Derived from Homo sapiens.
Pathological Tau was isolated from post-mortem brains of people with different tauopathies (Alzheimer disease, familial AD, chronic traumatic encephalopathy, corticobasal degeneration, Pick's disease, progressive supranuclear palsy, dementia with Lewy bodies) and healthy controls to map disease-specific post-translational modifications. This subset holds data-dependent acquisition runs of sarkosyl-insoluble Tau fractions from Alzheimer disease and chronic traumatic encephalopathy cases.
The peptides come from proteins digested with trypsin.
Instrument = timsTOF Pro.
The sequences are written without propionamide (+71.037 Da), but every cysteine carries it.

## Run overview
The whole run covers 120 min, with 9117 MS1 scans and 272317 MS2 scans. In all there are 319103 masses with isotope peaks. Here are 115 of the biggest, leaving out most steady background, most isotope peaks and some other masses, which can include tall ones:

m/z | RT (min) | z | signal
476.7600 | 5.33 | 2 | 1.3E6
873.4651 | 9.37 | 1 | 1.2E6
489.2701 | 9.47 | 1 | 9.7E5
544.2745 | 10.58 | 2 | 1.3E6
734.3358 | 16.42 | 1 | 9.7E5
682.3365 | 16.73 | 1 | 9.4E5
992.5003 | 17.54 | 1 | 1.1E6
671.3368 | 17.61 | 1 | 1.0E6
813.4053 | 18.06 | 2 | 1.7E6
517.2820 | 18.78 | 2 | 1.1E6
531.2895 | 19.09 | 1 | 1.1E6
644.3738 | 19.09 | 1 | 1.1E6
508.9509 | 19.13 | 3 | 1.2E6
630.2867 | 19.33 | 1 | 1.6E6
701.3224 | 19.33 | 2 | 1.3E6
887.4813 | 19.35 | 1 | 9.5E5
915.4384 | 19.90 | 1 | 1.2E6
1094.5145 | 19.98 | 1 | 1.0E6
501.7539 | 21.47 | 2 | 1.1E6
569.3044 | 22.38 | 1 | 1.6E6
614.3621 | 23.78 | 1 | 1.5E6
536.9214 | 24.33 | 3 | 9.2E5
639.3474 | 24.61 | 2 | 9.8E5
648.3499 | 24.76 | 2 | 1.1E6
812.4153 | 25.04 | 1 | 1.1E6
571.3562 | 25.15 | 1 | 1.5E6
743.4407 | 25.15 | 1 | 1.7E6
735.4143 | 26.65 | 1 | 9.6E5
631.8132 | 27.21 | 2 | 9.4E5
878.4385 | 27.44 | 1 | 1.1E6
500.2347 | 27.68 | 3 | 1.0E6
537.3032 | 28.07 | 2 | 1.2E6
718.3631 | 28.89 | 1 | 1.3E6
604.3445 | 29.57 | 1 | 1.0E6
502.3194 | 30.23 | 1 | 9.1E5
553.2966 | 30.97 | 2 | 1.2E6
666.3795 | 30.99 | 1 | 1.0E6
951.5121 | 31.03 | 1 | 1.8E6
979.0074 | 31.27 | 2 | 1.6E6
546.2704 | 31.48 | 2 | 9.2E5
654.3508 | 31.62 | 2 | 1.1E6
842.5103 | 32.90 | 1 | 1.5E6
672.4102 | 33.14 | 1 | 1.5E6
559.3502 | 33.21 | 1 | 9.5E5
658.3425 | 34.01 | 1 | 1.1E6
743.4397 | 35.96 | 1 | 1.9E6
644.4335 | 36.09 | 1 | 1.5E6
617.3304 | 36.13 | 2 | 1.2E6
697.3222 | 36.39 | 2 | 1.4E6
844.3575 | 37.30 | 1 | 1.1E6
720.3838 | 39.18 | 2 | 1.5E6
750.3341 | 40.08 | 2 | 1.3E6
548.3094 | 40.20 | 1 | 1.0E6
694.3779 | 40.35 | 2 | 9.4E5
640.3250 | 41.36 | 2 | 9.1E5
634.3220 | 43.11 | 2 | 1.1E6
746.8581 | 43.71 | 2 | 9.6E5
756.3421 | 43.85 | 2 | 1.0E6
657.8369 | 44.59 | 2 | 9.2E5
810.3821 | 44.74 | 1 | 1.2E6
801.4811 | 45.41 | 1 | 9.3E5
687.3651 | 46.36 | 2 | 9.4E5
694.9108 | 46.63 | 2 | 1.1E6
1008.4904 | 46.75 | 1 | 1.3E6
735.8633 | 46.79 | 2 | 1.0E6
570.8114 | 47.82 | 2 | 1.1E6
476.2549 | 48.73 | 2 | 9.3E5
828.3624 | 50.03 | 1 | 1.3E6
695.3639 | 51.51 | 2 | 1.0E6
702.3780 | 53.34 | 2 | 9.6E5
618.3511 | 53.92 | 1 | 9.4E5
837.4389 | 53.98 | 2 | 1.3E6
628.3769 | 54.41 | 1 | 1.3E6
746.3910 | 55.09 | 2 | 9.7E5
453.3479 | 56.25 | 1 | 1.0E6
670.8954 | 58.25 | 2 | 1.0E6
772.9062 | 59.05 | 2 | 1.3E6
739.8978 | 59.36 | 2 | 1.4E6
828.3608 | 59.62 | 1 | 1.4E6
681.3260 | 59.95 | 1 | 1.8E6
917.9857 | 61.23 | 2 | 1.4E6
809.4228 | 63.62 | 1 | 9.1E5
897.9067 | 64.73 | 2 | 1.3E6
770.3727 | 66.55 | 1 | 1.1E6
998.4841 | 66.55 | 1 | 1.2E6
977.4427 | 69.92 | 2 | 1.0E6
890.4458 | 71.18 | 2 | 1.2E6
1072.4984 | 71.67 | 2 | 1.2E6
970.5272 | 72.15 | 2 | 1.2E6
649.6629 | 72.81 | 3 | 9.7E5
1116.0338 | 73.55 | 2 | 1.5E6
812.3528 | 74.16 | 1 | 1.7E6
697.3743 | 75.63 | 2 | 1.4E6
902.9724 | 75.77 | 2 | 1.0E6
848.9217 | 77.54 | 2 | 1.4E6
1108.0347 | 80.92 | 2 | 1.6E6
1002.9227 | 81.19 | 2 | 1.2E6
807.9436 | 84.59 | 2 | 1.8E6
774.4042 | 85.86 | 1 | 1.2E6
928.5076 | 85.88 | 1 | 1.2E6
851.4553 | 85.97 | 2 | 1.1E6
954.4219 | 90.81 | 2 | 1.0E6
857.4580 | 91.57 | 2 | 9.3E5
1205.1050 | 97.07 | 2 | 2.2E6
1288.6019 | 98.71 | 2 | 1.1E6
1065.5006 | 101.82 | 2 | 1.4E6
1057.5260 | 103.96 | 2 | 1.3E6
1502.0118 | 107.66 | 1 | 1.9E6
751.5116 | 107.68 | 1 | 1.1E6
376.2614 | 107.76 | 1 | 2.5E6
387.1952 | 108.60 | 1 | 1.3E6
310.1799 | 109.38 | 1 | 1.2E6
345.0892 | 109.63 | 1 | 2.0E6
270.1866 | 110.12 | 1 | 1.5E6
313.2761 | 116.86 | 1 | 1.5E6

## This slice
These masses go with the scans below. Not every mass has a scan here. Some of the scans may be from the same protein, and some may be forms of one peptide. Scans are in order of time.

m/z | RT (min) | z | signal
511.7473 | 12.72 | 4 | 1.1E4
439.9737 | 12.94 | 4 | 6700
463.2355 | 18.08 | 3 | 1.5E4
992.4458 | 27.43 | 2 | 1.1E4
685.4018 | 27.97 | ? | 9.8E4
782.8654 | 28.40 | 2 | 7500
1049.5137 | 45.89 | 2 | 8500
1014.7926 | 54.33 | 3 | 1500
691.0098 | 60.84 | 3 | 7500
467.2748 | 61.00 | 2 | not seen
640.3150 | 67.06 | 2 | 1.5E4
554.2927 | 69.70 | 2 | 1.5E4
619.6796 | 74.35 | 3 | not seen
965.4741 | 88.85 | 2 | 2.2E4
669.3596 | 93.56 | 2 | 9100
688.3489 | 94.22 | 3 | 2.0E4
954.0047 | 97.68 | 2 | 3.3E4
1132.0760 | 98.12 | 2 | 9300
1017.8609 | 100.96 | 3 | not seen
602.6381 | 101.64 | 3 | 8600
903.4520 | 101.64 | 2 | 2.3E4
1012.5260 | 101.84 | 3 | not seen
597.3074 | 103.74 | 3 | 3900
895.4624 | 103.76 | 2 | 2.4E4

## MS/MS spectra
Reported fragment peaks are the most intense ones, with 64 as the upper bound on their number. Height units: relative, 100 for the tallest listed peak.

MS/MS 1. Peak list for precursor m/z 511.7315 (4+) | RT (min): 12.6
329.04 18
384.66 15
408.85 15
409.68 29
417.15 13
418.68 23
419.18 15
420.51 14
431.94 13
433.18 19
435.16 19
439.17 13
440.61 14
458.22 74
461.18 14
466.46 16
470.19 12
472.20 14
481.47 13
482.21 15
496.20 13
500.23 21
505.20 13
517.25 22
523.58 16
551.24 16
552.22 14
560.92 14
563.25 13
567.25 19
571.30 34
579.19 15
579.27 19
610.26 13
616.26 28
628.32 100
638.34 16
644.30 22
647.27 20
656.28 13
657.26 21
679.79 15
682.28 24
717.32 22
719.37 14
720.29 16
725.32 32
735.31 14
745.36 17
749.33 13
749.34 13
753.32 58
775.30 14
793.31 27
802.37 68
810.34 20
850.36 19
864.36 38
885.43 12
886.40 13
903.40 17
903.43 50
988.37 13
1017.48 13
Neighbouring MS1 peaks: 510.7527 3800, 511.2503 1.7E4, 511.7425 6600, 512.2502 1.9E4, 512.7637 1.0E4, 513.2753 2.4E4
Putative IDs:
#1 YQGEHKDDAPTCGICHK, probability 90%
Marked peaks:
| m/z | ion |
|---|---|
| 628.32 | y5 |
| 458.22 | y3 |
| 802.37 | y6 |
| 903.43 | y7 |
| 571.30 | y4 |
| 461.18 | b4-NH3 |
| 886.40 | y7-NH3 |

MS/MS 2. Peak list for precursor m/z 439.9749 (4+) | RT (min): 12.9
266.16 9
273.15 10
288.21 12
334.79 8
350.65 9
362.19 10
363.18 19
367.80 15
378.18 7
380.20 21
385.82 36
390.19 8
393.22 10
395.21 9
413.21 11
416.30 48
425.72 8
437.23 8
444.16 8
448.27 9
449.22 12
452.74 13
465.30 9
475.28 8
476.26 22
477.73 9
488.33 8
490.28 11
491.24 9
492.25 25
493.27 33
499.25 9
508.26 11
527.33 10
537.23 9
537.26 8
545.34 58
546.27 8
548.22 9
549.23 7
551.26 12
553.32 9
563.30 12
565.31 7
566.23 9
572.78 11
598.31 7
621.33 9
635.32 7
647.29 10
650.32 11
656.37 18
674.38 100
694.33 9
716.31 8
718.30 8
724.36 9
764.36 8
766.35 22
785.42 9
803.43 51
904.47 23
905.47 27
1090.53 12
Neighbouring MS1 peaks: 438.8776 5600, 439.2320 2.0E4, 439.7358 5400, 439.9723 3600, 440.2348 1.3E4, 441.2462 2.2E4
Putative IDs:
#1 KHNLCGETEEEKIR, probability 99%
Marked peaks:
| m/z | ion |
|---|---|
| 674.38 | y5 |
| 545.34 | y4 |
| 803.43 | y6 |
| 416.30 | y3 |
| 904.47 | y7 |
| 476.26 | b4-NH3 |
| 380.20 | b3 |
| 363.18 | b3-NH3 |
| 656.37 | y5-H2O |
| 452.74 | y7^2 |
| 288.21 | y2 |
| 1090.53 | y9 |
| 508.26 | y8-H2O^2 |
| 527.33 | y4-H2O |
| 362.19 | b3-H2O |
| 724.36 | b6 |
| 477.73 | b8^2 |
| 785.42 | y6-H2O |
| 266.16 | b2 |
| 537.26 | y9-NH3^2 |
| 475.28 | b4-H2O |
Looks chimeric with: EANHNVSAPYGR, 3+, precursor 438.88. Ions: y4 492.25, y5 563.30, b5 566.23, y6 650.32

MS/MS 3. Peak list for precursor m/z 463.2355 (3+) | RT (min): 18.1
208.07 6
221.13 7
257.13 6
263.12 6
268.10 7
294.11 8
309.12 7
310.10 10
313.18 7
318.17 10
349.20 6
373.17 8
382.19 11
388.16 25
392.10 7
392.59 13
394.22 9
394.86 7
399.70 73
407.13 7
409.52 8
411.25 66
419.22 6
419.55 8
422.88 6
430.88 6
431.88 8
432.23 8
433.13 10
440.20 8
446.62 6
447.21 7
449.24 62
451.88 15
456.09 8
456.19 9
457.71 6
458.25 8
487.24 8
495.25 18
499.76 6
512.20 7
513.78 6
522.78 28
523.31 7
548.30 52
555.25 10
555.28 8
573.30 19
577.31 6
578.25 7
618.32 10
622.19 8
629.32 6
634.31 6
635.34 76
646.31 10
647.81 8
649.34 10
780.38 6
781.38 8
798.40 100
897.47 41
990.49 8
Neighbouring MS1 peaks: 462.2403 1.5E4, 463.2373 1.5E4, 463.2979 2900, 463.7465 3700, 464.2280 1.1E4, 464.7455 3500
Putative IDs:
#1 NQTFVYSHVHR, probability 99%
Marked peaks:
| m/z | ion |
|---|---|
| 798.40 | y6 |
| 635.34 | y5 |
| 399.70 | y6^2 |
| 411.25 | y3 |
| 449.24 | y7^2 |
| 548.30 | y4 |
| 897.47 | y7 |
| 522.78 | y8^2 |
| 388.16 | internal YSH |
| 573.30 | y9^2 |
| 318.17 | y5^2 |
| 618.32 | y5-NH3 |
| 394.22 | y3-NH3 |
| 781.38 | y6-NH3 |
| 780.38 | y6-H2O |

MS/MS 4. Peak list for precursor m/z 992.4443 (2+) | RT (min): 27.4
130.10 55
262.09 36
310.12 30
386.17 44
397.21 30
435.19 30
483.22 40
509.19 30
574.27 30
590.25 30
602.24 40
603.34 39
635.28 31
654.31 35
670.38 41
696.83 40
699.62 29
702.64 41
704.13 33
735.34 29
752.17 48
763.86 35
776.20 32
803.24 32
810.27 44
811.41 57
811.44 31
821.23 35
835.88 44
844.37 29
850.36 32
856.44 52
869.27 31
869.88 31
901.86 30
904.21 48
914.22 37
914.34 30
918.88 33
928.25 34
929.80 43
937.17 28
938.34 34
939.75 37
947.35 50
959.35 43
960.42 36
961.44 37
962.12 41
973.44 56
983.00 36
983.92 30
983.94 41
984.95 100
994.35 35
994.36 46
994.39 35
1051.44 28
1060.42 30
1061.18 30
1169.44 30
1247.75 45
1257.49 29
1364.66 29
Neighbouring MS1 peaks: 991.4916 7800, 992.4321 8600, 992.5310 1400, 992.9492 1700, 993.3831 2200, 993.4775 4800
Putative IDs:
#1 [Gln->pyro-Glu]-QTTGSGSSQELDREQYSK, probability 90%
Marked peaks:
| m/z | ion |
|---|---|
| 835.88 | y15^2 |
| 602.24 | b7 |
| 654.31 | y5 |
| 763.86 | y13^2 |
| 397.21 | y3 |
| 735.34 | y12^2 |

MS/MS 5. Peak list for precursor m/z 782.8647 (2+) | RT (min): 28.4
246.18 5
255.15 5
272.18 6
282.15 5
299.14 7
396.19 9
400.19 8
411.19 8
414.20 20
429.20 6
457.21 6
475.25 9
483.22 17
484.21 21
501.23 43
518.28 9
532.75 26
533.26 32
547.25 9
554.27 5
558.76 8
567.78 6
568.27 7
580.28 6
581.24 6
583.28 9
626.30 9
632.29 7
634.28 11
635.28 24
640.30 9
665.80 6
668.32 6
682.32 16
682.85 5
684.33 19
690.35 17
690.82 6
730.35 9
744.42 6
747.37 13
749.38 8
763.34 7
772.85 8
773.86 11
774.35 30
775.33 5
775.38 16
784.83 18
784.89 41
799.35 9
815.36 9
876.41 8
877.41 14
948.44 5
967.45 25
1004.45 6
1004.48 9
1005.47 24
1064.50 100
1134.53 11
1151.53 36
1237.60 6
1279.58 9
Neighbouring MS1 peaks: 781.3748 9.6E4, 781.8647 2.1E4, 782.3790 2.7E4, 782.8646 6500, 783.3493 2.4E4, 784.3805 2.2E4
Putative IDs:
#1 SPTQSPPADTSFSSR, probability 99%
Marked peaks:
| m/z | ion |
|---|---|
| 1064.50 | y10 |
| 501.23 | b5 |
| 1151.53 | y11 |
| 533.26 | y10^2+i |
| 774.35 | p-NH3^2 |
| 532.75 | y10^2 |
| 967.45 | y9 |
| 414.20 | b4 |
| 684.33 | y6 |
| 483.22 | b5-H2O |
| 682.32 | y13-NH3^2 |
| 773.86 | p-H2O^2 |
| 1134.53 | y11-NH3 |
| 396.19 | b4-H2O |
| 730.35 | y14-H2O^2 |
| 799.35 | y7 |
| 1279.58 | y12 |
| 583.28 | y5 |
| 640.30 | y12^2 |
| 400.19 | y7^2 |
| 690.82 | y13^2 |
| 282.15 | internal SPP |

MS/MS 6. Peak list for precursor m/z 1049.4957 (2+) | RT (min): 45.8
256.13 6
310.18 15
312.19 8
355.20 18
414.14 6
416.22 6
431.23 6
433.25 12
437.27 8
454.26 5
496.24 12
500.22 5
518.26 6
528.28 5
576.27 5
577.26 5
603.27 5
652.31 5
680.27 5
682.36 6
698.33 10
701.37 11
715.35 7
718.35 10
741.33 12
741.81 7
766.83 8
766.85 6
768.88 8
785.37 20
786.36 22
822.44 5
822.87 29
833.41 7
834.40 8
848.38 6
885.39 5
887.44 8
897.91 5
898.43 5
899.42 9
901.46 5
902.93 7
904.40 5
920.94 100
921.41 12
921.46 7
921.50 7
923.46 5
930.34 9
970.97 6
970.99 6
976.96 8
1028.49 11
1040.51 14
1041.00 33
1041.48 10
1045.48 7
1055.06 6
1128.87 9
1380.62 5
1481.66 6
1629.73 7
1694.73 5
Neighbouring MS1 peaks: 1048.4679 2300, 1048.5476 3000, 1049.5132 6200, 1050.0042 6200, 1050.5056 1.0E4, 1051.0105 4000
Putative IDs:
#1 ASVPVYTDETLHSTTGEYK, probability 90%
Marked peaks:
| m/z | ion |
|---|---|
| 920.94 | y16^2 |
| 1041.00 | p-NH3^2 |
| 822.87 | y14^2 |
| 785.37 | y7 |
| 355.20 | b4 |
| 1040.51 | p-H2O^2 |
| 741.33 | y13^2 |
| 496.24 | y4 |
| 698.33 | y6 |
| 1045.48 | b10-H2O |
| 833.41 | b8 |
| 1481.66 | y13 |
| 518.26 | y9^2 |
| 454.26 | b5 |
| 576.27 | internal PVYTD |
| 1380.62 | y12 |
| 904.40 | y8-H2O |

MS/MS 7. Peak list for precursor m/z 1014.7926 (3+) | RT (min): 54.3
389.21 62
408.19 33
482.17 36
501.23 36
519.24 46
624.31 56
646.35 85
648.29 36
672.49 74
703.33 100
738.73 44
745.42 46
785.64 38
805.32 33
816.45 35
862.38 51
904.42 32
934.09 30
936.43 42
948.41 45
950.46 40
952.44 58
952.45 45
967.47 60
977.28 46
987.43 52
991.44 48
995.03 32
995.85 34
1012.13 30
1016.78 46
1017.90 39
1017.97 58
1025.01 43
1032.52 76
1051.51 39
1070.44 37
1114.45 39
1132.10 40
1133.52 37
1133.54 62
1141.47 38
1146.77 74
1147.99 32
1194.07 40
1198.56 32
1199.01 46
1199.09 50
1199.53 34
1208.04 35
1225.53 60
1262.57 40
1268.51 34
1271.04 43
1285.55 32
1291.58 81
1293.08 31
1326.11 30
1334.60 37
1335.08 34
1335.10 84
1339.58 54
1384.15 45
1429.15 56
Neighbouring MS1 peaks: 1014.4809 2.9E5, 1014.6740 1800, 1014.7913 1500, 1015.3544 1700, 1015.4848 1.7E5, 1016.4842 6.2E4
Putative IDs:
#1 STSVSGEMYTLEHNDGSQSDTAVGTVGAGGK, probability 90%
Marked peaks:
| m/z | ion |
|---|---|
| 646.35 | y8 |
| 1335.10 | y27^2+i |
| 1032.52 | y12 |
| 389.21 | y5 |
| 624.31 | y14^2 |
| 519.24 | b6 |
| 745.42 | y9 |
| 1199.01 | b23^2 |
| 1384.15 | y28^2 |
| 1262.57 | y25^2 |
| 1334.60 | y27^2 |
| 501.23 | b6-H2O |
| 648.29 | b7 |
| 816.45 | y10 |
| 1285.55 | b12 |

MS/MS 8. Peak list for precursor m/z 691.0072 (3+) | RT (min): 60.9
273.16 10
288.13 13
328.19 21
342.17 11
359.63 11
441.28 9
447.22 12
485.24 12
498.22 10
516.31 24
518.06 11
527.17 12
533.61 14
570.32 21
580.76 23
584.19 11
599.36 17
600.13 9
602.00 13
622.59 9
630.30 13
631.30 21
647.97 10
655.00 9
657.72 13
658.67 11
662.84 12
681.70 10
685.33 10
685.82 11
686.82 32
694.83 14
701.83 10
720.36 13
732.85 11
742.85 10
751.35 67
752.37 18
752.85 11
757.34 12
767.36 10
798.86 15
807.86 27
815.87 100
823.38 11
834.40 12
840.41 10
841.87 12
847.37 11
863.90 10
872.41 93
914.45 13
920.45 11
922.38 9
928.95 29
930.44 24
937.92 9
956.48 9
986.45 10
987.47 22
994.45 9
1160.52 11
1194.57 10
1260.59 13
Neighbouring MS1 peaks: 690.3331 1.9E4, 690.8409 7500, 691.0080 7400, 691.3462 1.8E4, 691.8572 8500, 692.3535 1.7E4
Putative IDs:
#1 VDILENQVMDNHM[Oxidation]ELVR, probability 95%
#2 VDILENQVM[Oxidation]DNHMELVR, probability 5%
The doubt is over which residue is modified.
Marked peaks for the leading candidate:
| m/z | ion |
|---|---|
| 815.87 | y13^2 |
| 872.41 | y14^2 |
| 751.35 | y12^2 |
| 928.95 | y15^2 |
| 516.31 | y4 |
| 580.76 | y9^2 |
| 570.32 | b5 |
| 328.19 | b3 |
| 630.30 | y10^2 |
| 914.45 | y7 |
| 485.24 | internal LENQ |
| 342.17 | internal NQV |
| 685.82 | y11-NH3^2 |
| 1160.52 | y9 |
| 685.33 | p-NH3^3 |
| 863.90 | y14-NH3^2 |
| 840.41 | y14-CH4SO^2 |
| 441.28 | b4 |

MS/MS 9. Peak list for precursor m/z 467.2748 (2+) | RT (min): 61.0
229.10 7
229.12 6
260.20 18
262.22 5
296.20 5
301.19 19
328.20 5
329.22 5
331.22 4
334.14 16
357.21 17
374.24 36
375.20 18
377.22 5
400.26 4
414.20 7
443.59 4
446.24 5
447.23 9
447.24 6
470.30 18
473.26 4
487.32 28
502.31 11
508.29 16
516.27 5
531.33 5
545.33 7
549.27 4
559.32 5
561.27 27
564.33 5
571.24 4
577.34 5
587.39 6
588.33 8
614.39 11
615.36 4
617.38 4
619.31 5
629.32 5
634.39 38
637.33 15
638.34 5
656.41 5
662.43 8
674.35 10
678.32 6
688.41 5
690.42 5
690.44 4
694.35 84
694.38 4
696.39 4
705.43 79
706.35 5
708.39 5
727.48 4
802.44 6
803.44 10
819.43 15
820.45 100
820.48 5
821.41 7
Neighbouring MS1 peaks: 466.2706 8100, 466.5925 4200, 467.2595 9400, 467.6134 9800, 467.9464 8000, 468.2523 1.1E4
Putative IDs:
#1 LDAFLNLK, probability 99%
Marked peaks:
| m/z | ion |
|---|---|
| 820.45 | y7 |
| 705.43 | y6 |
| 634.39 | y5 |
| 374.24 | y3 |
| 487.32 | y4 |
| 260.20 | y2 |
| 470.30 | y4-NH3 |
| 375.20 | internal FLN |
| 357.21 | y3-NH3 |
| 334.14 | internal DAF |
| 674.35 | b6 |
| 803.44 | y7-NH3 |
| 447.23 | b4 |
| 229.12 | b2 |
| 802.44 | y7-H2O |
| 688.41 | y6-NH3 |
| 617.38 | y5-NH3 |

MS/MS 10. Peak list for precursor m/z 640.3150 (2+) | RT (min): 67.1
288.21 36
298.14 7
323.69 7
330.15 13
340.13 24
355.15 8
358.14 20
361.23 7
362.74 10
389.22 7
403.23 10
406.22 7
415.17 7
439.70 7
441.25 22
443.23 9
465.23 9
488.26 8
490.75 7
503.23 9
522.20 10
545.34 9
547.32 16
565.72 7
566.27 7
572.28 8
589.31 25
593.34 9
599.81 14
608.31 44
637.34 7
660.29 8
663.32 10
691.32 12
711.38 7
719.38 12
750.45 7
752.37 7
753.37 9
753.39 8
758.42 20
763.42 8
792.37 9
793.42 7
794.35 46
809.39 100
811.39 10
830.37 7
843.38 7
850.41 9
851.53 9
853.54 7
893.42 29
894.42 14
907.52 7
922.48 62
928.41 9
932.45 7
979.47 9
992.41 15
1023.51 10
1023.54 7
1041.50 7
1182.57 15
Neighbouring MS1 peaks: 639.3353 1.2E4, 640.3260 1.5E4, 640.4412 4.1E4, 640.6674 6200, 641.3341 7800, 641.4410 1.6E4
Putative IDs:
#1 [Formyl]-PMTLGYWDIR, probability 80%
#2 PMT[Formyl]LGYWDIR, probability 5%
#3 none of these, probability 15%
The doubt is over which residue is modified.
Marked peaks for the leading candidate:
| m/z | ion |
|---|---|
| 809.39 | y6 |
| 922.48 | y7 |
| 288.21 | y2 |
| 589.31 | y4 |
| 340.13 | b3-H2O |
| 358.14 | b3 |
| 992.41 | b8 |
| 330.15 | a3 |
| 691.32 | b6 |
| 522.20 | internal GYWD |
| 663.32 | a6 |
| 403.23 | y3 |
| 1023.51 | y8 |
| 792.37 | y6-NH3 |
| 572.28 | y4-NH3 |
| 752.37 | y5 |

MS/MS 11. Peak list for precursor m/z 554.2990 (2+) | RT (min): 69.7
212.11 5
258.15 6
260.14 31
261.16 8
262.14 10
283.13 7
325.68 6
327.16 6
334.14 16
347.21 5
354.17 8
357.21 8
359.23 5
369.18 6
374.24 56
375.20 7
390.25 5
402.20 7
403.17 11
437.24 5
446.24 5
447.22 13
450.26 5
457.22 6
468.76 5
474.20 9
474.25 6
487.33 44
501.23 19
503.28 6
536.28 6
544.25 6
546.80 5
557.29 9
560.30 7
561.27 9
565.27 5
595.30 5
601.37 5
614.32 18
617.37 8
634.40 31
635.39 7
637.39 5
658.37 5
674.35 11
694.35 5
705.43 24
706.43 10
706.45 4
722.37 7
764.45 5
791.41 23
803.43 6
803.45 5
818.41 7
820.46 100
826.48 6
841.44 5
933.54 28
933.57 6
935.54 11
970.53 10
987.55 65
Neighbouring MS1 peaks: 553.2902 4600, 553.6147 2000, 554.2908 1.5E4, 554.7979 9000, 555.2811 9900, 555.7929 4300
Against scan 9, this peptide measures about 174.05 Da heavier. Shared peaks include that scan's y3, y4, y5, y6 and y7. Moved by the same mass: scan 9's b2 to 403.17 (b3 here).
Putative IDs:
#1 CLDAFLNLK, probability 99%
Marked peaks:
| m/z | ion |
|---|---|
| 820.46 | y7 |
| 374.24 | y3 |
| 487.33 | y4 |
| 634.40 | y5 |
| 260.14 | a2 |
| 933.54 | y8 |
| 705.43 | y6 |
| 334.14 | internal DAF |
| 403.17 | b3 |
| 474.20 | b4 |
| 617.37 | y5-NH3 |
| 375.20 | internal FLN |
| 803.43 | y7-NH3 |
| 446.24 | internal AFLN |

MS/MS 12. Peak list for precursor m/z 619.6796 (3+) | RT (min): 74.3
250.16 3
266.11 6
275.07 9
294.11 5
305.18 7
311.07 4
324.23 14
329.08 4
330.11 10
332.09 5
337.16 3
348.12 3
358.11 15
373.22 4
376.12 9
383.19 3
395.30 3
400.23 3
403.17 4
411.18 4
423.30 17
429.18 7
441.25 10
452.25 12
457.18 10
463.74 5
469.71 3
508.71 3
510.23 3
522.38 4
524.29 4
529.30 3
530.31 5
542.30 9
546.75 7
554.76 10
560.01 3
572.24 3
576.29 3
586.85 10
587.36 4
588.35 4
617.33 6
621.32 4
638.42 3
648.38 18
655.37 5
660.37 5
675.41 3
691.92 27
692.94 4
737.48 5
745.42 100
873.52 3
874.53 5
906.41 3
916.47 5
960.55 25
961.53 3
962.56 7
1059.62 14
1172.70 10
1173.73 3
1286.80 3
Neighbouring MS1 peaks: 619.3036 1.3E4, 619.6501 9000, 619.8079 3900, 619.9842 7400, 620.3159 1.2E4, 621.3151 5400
Putative IDs:
#1 [Formyl]-DMTVPILVSKPPVFTGK, probability 85%
#2 none of these, probability 15%
Marked peaks:
| m/z | ion |
|---|---|
| 745.42 | y7 |
| 691.92 | y13^2 |
| 960.55 | y9 |
| 648.38 | y6 |
| 423.30 | internal VPIL |
| 358.11 | b3-H2O |
| 324.23 | internal PIL |
| 1059.62 | y10 |
| 452.25 | y4 |
| 441.25 | internal PPVF |
| 457.18 | b4-H2O |
| 1172.70 | y11 |
| 586.85 | y11^2 |
| 542.30 | internal PPVFT |
| 376.12 | b3 |
| 275.07 | b2 |
| 305.18 | y3 |
| 530.31 | y10^2 |
| 373.22 | y7^2 |
| 348.12 | a3 |
| 572.24 | b5 |
| 873.52 | y8 |

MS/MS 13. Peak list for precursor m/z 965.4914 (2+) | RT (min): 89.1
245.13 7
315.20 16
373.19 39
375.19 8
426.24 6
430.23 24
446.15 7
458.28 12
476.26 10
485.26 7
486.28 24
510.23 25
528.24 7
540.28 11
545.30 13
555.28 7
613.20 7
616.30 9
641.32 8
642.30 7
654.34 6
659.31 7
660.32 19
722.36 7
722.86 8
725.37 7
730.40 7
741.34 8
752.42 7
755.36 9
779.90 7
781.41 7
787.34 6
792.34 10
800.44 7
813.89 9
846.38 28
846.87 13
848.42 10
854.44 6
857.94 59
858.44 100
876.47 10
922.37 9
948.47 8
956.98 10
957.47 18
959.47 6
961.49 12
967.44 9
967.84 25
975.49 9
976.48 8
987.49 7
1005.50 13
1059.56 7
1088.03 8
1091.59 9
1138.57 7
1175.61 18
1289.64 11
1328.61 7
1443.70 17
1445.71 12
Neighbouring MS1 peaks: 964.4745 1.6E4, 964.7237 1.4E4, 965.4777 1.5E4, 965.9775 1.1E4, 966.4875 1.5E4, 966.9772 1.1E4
Putative IDs:
#1 TNPSQLNAVEFLWDPAK, probability 99%
Marked peaks:
| m/z | ion |
|---|---|
| 858.44 | y7-H2O |
| 857.94 | y15^2 |
| 510.23 | b5-H2O |
| 430.23 | y4 |
| 1175.61 | y10 |
| 315.20 | y3 |
| 1005.50 | y8 |
| 1289.64 | y11 |
| 956.98 | p-NH3^2 |
| 876.47 | y7 |
| 616.30 | y5 |
| 755.36 | b7 |
| 641.32 | b6 |
| 987.49 | y8-H2O |
| 528.24 | b5 |

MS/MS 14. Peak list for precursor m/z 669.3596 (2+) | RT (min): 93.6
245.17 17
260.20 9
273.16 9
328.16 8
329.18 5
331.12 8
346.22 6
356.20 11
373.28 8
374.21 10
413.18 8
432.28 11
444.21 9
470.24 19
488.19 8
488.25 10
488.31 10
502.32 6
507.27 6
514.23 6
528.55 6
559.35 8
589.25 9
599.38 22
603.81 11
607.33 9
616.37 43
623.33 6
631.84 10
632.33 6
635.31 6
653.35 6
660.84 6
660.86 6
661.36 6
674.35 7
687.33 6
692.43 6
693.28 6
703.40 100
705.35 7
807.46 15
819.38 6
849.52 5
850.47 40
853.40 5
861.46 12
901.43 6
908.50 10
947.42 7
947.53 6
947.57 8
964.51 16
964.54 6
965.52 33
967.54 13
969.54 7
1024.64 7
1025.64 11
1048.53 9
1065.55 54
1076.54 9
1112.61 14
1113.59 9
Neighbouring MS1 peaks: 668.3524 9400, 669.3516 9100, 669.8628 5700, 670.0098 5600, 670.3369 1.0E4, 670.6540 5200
Putative IDs:
#1 [Delta:H(2)C(2)]-LFSNFSGADLLK, probability 90%
Marked peaks:
| m/z | ion |
|---|---|
| 703.40 | y7 |
| 616.37 | y6 |
| 850.47 | y8 |
| 470.24 | b4-H2O |
| 964.51 | y9 |
| 356.20 | b3-H2O |
| 488.31 | y4 |
| 374.21 | b3 |
| 488.25 | b4 |
| 607.33 | a5 |
| 260.20 | y2 |
| 373.28 | y3 |
| 559.35 | y5 |
| 947.42 | b9-H2O |
| 660.84 | p-NH3^2 |
| 346.22 | a3 |
| 635.31 | b5 |

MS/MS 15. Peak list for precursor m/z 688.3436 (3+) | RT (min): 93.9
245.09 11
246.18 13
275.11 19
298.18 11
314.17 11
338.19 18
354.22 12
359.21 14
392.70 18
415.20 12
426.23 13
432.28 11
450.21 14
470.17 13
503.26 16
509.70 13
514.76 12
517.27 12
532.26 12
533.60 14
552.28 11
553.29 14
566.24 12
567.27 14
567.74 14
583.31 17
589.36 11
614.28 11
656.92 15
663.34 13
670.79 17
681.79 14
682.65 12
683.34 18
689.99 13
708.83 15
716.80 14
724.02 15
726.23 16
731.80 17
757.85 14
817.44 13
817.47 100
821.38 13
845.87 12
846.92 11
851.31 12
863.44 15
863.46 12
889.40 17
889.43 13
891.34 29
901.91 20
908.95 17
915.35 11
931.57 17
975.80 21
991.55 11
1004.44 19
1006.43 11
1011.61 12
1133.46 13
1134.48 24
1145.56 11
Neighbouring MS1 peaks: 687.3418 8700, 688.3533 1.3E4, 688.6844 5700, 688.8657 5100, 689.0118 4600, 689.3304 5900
Putative IDs:
#1 IPHFGYCDEIDLTELVK, probability 90%
Marked peaks:
| m/z | ion |
|---|---|
| 817.47 | y7 |
| 1004.44 | b8 |
| 889.40 | b7 |
| 246.18 | y2 |
| 1133.46 | b9 |
| 589.36 | y5 |
| 552.28 | b5 |

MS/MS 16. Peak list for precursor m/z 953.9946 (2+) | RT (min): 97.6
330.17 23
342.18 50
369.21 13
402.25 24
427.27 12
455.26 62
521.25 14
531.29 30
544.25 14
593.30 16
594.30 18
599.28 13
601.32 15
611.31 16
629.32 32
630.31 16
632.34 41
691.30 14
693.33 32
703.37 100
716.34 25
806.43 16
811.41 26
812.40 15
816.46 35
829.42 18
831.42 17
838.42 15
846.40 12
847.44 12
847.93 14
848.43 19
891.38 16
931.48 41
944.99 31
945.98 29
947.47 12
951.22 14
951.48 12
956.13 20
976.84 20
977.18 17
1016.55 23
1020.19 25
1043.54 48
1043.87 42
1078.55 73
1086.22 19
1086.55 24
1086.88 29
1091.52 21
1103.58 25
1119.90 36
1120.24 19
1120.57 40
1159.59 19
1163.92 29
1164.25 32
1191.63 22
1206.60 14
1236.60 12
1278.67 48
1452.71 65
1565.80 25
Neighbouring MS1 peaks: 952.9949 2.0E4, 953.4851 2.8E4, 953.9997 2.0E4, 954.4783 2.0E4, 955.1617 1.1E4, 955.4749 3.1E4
Putative IDs:
#1 NVQICSIFDIATELNR, probability 99%
Marked peaks:
| m/z | ion |
|---|---|
| 703.37 | y6 |
| 1078.55 | y9 |
| 1452.71 | y12 |
| 455.26 | b4 |
| 342.18 | b3 |
| 1278.67 | y11 |
| 632.34 | y5 |
| 931.48 | y8 |
| 816.46 | y7 |
| 629.32 | b5 |
| 944.99 | p-H2O^2 |
| 531.29 | y4 |
| 811.41 | b7-H2O |
| 1565.80 | y13 |
| 716.34 | b6 |
| 402.25 | y3 |
| 1191.63 | y10 |
| 1091.52 | b9 |
| 829.42 | b7 |
| 812.40 | b7-NH3 |
| 838.42 | y14-H2O^2 |
| 847.44 | y14^2 |
| 427.27 | a4 |

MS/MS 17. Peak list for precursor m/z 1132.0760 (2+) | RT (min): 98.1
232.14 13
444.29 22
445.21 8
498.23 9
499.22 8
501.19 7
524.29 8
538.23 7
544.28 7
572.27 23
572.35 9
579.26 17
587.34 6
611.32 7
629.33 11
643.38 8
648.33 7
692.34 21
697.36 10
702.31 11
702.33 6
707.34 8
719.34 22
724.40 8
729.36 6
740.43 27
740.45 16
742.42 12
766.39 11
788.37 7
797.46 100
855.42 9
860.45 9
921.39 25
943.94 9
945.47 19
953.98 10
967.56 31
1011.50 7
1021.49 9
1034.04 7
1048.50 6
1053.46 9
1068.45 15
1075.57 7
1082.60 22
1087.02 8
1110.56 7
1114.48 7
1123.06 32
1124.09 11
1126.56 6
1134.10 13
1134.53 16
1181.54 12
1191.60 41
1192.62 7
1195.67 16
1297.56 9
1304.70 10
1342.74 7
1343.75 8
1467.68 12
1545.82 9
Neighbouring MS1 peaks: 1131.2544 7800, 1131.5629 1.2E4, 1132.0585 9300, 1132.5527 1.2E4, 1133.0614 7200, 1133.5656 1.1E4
Putative IDs:
#1 LGADSQFSDFLDGLGPAQLVGR, probability 99%
Marked peaks:
| m/z | ion |
|---|---|
| 797.46 | y8 |
| 1123.06 | p-H2O^2 |
| 967.56 | y10 |
| 740.43 | y7 |
| 921.39 | b9 |
| 572.27 | b6 |
| 1082.60 | y11 |
| 719.34 | b7 |
| 444.29 | y4 |
| 945.47 | y18-NH3^2 |
| 1195.67 | y12 |
| 1068.45 | b10 |
| 232.14 | y2 |
| 1181.54 | b11 |
| 702.31 | b7-NH3 |
| 953.98 | y18^2 |
| 572.35 | y5 |
| 643.38 | y6 |
| 1342.74 | y13 |
| 1011.50 | y19^2 |

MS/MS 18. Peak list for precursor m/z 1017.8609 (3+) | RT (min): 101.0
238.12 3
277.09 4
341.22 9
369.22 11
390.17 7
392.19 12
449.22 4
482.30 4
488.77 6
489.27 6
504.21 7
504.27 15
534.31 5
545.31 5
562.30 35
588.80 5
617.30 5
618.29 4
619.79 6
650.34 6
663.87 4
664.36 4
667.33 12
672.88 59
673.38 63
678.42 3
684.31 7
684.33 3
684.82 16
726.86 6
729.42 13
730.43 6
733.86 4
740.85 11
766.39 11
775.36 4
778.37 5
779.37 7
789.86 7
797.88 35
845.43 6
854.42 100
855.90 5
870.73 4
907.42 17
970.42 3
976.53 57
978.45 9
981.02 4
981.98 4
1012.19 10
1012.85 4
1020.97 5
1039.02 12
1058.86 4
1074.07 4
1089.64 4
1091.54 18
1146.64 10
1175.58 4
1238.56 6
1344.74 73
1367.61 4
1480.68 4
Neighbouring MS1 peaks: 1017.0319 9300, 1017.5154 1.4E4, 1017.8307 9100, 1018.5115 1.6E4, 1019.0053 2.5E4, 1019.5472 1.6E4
Putative IDs:
#1 [Delta:H(2)C(2)]-HVEGLSEEAIM[Oxidation]ELNLPTGIPIVYELDK, probability 70%
#2 none of these, probability 30%
Marked peaks:
| m/z | ion |
|---|---|
| 854.42 | b15^2 |
| 1344.74 | y12 |
| 673.38 | y12^2+i |
| 672.88 | y12^2 |
| 976.53 | y8 |
| 562.30 | b5 |
| 797.88 | b14^2 |
| 1091.54 | b10 |
| 907.42 | b8 |
| 504.27 | y4 |
| 729.42 | y13^2 |
| 667.33 | y5 |
| 392.19 | b3 |
| 740.85 | b13^2 |
| 766.39 | y6 |
| 369.22 | internal LPTG |
| 1146.64 | y10 |
| 1012.19 | p-NH3^3 |
| 341.22 | internal LNL |
| 978.45 | b9 |
| 504.21 | internal M[Oxidation]ELN |
| 390.17 | internal IM[Oxidation]E |
| 684.31 | b12^2 |
| 489.27 | y8^2+i |
| 1238.56 | b11 |
| 488.77 | y8^2 |
| 619.79 | b11^2 |
| 778.37 | b7 |
| 534.31 | a5 |
| 545.31 | y9^2 |
| 1367.61 | b12 |
| 1480.68 | b13 |
| 663.87 | y12-H2O^2 |
| 981.98 | b18^2 |
| 449.22 | b4 |
| 664.36 | y12-NH3^2 |
| 981.02 | y17^2 |
| 277.09 | internal M[Oxidation]E |

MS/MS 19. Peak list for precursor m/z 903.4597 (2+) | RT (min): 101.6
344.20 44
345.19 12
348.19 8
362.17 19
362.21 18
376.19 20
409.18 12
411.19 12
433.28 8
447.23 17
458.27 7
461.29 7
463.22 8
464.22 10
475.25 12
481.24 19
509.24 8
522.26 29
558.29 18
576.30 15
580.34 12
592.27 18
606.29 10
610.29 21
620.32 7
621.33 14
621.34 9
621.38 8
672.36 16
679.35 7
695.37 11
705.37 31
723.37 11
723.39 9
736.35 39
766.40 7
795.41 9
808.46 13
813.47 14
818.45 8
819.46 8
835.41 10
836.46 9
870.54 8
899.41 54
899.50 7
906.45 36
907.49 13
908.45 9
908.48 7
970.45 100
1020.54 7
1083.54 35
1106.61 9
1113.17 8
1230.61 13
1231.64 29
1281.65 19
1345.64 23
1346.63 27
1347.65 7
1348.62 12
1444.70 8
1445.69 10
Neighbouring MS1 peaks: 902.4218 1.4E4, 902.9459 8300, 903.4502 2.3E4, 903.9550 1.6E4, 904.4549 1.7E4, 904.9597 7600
Putative IDs:
#1 ITFVDFLAYDVLDM[Oxidation]K, probability 99%
Marked peaks:
| m/z | ion |
|---|---|
| 970.45 | y8 |
| 899.41 | y7 |
| 344.20 | b3-H2O |
| 736.35 | y6 |
| 906.45 | y8-CH4SO |
| 1083.54 | y9 |
| 705.37 | b6-H2O |
| 522.26 | y4 |
| 1345.64 | y11 |
| 376.19 | internal DFL |
| 362.17 | internal FVD |
| 558.29 | b5-H2O |
| 362.21 | b3 |
| 447.23 | internal DFLA |
| 672.36 | y6-CH4SO |
| 576.30 | b5 |
| 621.33 | y5 |
| 808.46 | a7 |
| 907.49 | b8 |
| 1230.61 | y10 |
| 409.18 | y3 |
| 723.37 | b6 |
| 695.37 | a6 |
| 835.41 | y7-CH4SO |
| 836.46 | b7 |
| 463.22 | internal TFVD |
| 1444.70 | y12 |
| 819.46 | b7-H2O+i |
| 348.19 | internal TFV |
| 818.45 | b7-H2O |
| 509.24 | internal FVDF |

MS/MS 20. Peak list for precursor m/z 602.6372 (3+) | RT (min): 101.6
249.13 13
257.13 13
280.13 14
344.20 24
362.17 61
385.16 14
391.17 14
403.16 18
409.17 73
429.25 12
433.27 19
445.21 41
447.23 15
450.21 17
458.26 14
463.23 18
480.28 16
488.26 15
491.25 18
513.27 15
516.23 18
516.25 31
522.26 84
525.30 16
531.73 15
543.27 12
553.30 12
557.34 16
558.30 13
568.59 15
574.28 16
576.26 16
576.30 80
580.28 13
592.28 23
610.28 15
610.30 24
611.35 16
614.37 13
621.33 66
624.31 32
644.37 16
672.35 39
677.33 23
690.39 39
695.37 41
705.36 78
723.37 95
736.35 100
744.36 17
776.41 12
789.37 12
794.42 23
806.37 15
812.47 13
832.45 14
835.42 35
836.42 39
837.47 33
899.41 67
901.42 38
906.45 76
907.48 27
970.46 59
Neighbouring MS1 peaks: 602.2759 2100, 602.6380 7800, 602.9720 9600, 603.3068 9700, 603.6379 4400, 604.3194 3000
The same neutral mass as scan 19, at another charge and at about the same time. The peaks in common include scan 19's b6, b8, y3, y4, y5, y6, y7 and y8.
Putative IDs:
#1 ITFVDFLAYDVLDM[Oxidation]K, probability 99%
Marked peaks:
| m/z | ion |
|---|---|
| 736.35 | y6 |
| 723.37 | b6 |
| 522.26 | y4 |
| 576.30 | b5 |
| 705.36 | b6-H2O |
| 409.17 | y3 |
| 899.41 | y7 |
| 621.33 | y5 |
| 362.17 | internal FVD |
| 970.46 | y8 |
| 695.37 | a6 |
| 672.35 | y6-CH4SO |
| 835.42 | y7-CH4SO |
| 907.48 | b8 |
| 344.20 | b3-H2O |
| 491.25 | internal YDVL |
| 450.21 | y7^2 |
| 447.23 | internal DFLA |
| 458.26 | y4-CH4SO |
| 391.17 | y3-H2O |
| 558.30 | b5-H2O |
| 249.13 | internal TF |

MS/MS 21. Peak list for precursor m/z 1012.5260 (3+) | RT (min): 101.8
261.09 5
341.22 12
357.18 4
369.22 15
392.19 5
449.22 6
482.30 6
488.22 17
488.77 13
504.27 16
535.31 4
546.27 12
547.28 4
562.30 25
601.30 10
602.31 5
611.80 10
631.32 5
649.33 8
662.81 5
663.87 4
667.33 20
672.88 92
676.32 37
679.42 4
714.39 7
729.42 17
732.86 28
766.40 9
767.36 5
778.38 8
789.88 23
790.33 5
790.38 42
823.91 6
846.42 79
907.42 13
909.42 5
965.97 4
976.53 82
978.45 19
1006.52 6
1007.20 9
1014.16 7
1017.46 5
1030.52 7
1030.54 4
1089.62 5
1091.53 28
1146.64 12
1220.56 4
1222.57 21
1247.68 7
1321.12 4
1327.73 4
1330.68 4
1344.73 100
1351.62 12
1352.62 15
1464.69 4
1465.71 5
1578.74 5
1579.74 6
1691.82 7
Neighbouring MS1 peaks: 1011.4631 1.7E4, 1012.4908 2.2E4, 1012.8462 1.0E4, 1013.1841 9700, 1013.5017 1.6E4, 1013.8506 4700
Putative IDs:
#1 [Delta:H(2)C(2)]-HVEGLSEEAIMELNLPTGIPIVYELDK, probability 35%
#2 none of these, probability 65%
Marked peaks:
| m/z | ion |
|---|---|
| 1344.73 | y12 |
| 672.88 | y12^2 |
| 976.53 | y8 |
| 846.42 | b15^2 |
| 790.38 | b14^2+i |
| 676.32 | b12^2 |
| 732.86 | b13^2 |
| 1091.53 | b10 |
| 562.30 | b5 |
| 789.88 | b14^2 |
| 1222.57 | b11 |
| 667.33 | y5 |
| 978.45 | b9 |
| 488.22 | internal MELN |
| 729.42 | y13^2 |
| 504.27 | y4 |
| 369.22 | internal LPTG |
| 1352.62 | b12+i |
| 488.77 | y8^2 |
| 907.42 | b8 |
| 341.22 | internal LNL |
| 546.27 | b10^2 |
| 1351.62 | b12 |
| 1146.64 | y10 |
| 611.80 | b11^2 |
| 766.40 | y6 |
| 649.33 | b6 |
| 778.38 | b7 |
| 1691.82 | b15 |
| 1030.52 | b19^2 |
| 1247.68 | y11 |
| 1579.74 | b14+i |
| 449.22 | b4 |
| 1006.52 | p-H2O^3 |
| 1089.62 | y9 |
| 631.32 | b6-H2O |
| 1578.74 | b14 |
| 392.19 | b3 |
| 261.09 | internal ME |
| 663.87 | y12-H2O^2 |
| 1327.73 | y12-NH3 |
| 1464.69 | b13 |

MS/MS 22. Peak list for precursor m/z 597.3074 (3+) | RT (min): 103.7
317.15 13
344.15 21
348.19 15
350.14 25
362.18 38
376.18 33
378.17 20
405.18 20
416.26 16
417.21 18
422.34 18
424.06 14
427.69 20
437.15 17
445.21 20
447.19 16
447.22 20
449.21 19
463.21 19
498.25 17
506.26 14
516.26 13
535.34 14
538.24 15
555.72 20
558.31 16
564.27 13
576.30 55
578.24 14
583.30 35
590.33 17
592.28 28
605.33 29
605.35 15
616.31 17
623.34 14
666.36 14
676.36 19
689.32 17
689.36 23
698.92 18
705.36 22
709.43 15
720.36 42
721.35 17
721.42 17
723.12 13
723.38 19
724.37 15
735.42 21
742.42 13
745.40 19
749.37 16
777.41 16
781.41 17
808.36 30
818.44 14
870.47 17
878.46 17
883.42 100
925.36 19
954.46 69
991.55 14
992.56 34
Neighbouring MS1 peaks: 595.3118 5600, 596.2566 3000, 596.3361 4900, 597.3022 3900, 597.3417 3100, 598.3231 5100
Against scan 20, the neutral mass is about 15.99 Da lighter. Recurring here: scan 20's b5. Shifted by that mass: that scan's y4 to 506.26, y5 to 605.33, y6 to 720.36, y7 to 883.42, y8 to 954.46.
Putative IDs:
#1 ITFVDFLAYDVLDMK, probability 99%
Marked peaks:
| m/z | ion |
|---|---|
| 883.42 | y7 |
| 954.46 | y8 |
| 576.30 | b5 |
| 720.36 | y6 |
| 376.18 | internal DFL |
| 605.33 | y5 |
| 705.36 | b6-H2O |
| 447.22 | internal DFLA |
| 378.17 | internal YDV |
| 449.21 | internal AYDV |
| 348.19 | internal TFV |
| 506.26 | y4 |
| 818.44 | b7-H2O |

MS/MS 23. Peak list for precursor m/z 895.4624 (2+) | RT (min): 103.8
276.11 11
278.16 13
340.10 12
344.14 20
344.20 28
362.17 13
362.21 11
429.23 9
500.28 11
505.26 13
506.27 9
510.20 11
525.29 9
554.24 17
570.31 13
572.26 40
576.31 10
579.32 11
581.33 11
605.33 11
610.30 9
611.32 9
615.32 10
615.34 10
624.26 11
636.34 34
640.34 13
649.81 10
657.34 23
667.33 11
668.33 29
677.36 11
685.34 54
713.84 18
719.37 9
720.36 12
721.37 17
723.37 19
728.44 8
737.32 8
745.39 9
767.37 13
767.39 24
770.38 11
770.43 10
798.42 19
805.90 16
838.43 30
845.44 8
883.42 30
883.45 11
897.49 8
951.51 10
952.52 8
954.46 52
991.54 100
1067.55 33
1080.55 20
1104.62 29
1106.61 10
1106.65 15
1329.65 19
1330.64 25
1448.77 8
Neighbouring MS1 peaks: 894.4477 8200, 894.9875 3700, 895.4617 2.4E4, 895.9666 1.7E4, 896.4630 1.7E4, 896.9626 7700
Same neutral mass as scan 22, in a different charge state and at about the same time. The peaks in common include scan 22's b5, y4, y5, y6, y7 and y8.
Putative IDs:
#1 ITFVDFLAYDVLDMK, probability 99%
Marked peaks:
| m/z | ion |
|---|---|
| 954.46 | y8 |
| 1067.55 | y9 |
| 883.42 | y7 |
| 344.20 | b3-H2O |
| 1329.65 | y11 |
| 723.37 | b6 |
| 362.17 | internal FVD |
| 278.16 | y2 |
| 720.36 | y6 |
| 362.21 | b3 |
| 605.33 | y5 |
| 576.31 | b5 |
| 506.27 | y4 |
Looks chimeric with: DLLDDILPLLYQETK, 2+, precursor 894.98. Ions: y4 505.26, b5 572.26, b6 685.34, b7 798.42, y8 991.54, y9 1104.62

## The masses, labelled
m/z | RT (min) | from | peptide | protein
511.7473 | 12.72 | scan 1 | YQGEHKDDAPTCGICHK | RIMS1
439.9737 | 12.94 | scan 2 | KHNLCGETEEEKIR | GSTM5 (or a close relative)
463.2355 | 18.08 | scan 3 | NQTFVYSHVHR | RIMS1
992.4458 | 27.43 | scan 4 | [Gln->pyro-Glu]-QTTGSGSSQELDREQYSK | RIMS1
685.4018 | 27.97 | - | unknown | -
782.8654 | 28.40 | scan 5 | SPTQSPPADTSFSSR | RIMS1
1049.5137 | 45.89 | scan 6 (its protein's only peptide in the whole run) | ASVPVYTDETLHSTTGEYK | AJAP1 (rests on one peptide)
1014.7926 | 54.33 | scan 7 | STSVSGEMYTLEHNDGSQSDTAVGTVGAGGK | RIMS1
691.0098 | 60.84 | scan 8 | VDILENQVMDNHM[Oxidation]ELVR (site uncertain) | GSTM5
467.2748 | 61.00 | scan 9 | LDAFLNLK | GSTM5
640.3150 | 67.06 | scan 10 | [Formyl]-PMTLGYWDIR (site uncertain) | GSTM5
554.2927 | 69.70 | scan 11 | CLDAFLNLK | GSTM5
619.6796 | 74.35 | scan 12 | [Formyl]-DMTVPILVSKPPVFTGK | DBT
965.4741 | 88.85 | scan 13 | TNPSQLNAVEFLWDPAK | UBP1
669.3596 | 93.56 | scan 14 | [Delta:H(2)C(2)]-LFSNFSGADLLK | UBP1
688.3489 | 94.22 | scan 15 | IPHFGYCDEIDLTELVK | DBT
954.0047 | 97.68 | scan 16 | NVQICSIFDIATELNR | DBT
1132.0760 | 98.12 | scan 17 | LGADSQFSDFLDGLGPAQLVGR | RIMS1
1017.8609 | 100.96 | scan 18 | [Delta:H(2)C(2)]-HVEGLSEEAIM[Oxidation]ELNLPTGIPIVYELDK (uncertain) | PGAM4, if the peptide is right
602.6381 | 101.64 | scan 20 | ITFVDFLAYDVLDM[Oxidation]K | GSTM5
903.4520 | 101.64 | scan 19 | ITFVDFLAYDVLDM[Oxidation]K | GSTM5
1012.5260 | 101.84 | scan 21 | [Delta:H(2)C(2)]-HVEGLSEEAIMELNLPTGIPIVYELDK (only a guess) | PGAM4, if the peptide is right
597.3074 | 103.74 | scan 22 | ITFVDFLAYDVLDMK | GSTM5
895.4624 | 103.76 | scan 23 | ITFVDFLAYDVLDMK | GSTM5

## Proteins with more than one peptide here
- Scans 1, 3, 4, 5, 7 and 17: 6 peptides of Regulating synaptic membrane exocytosis protein 1 (RIMS1, Q86UR5). These scans cover residues 105-121, 810-820, 1252-1266, 1304-1321, 1398-1428 and 1510-1531 of its 1692 residues.
- Scans 2, 8, 9, 10, 11, 19, 20, 22 and 23: 6 peptides of Glutathione S-transferase Mu 5 (GSTM5, P46439). These scans cover residues 2-11, 83-113, 153-167 and 174-182 of its 218 residues. 1 of the peptides could also come from a close relative.
- Scans 12, 15 and 16: 3 peptides of Lipoamide acyltransferase component of branched-chain alpha-keto acid dehydrogenase complex, mitochondrial (DBT, P11182). These scans cover residues 234-250, 273-289 and 361-376 of its 482 residues.
- Scans 13 and 14: 2 peptides of Upstream-binding protein 1 (UBP1, Q9NZI7). These scans cover residues 162-178 and 388-399 of its 540 residues.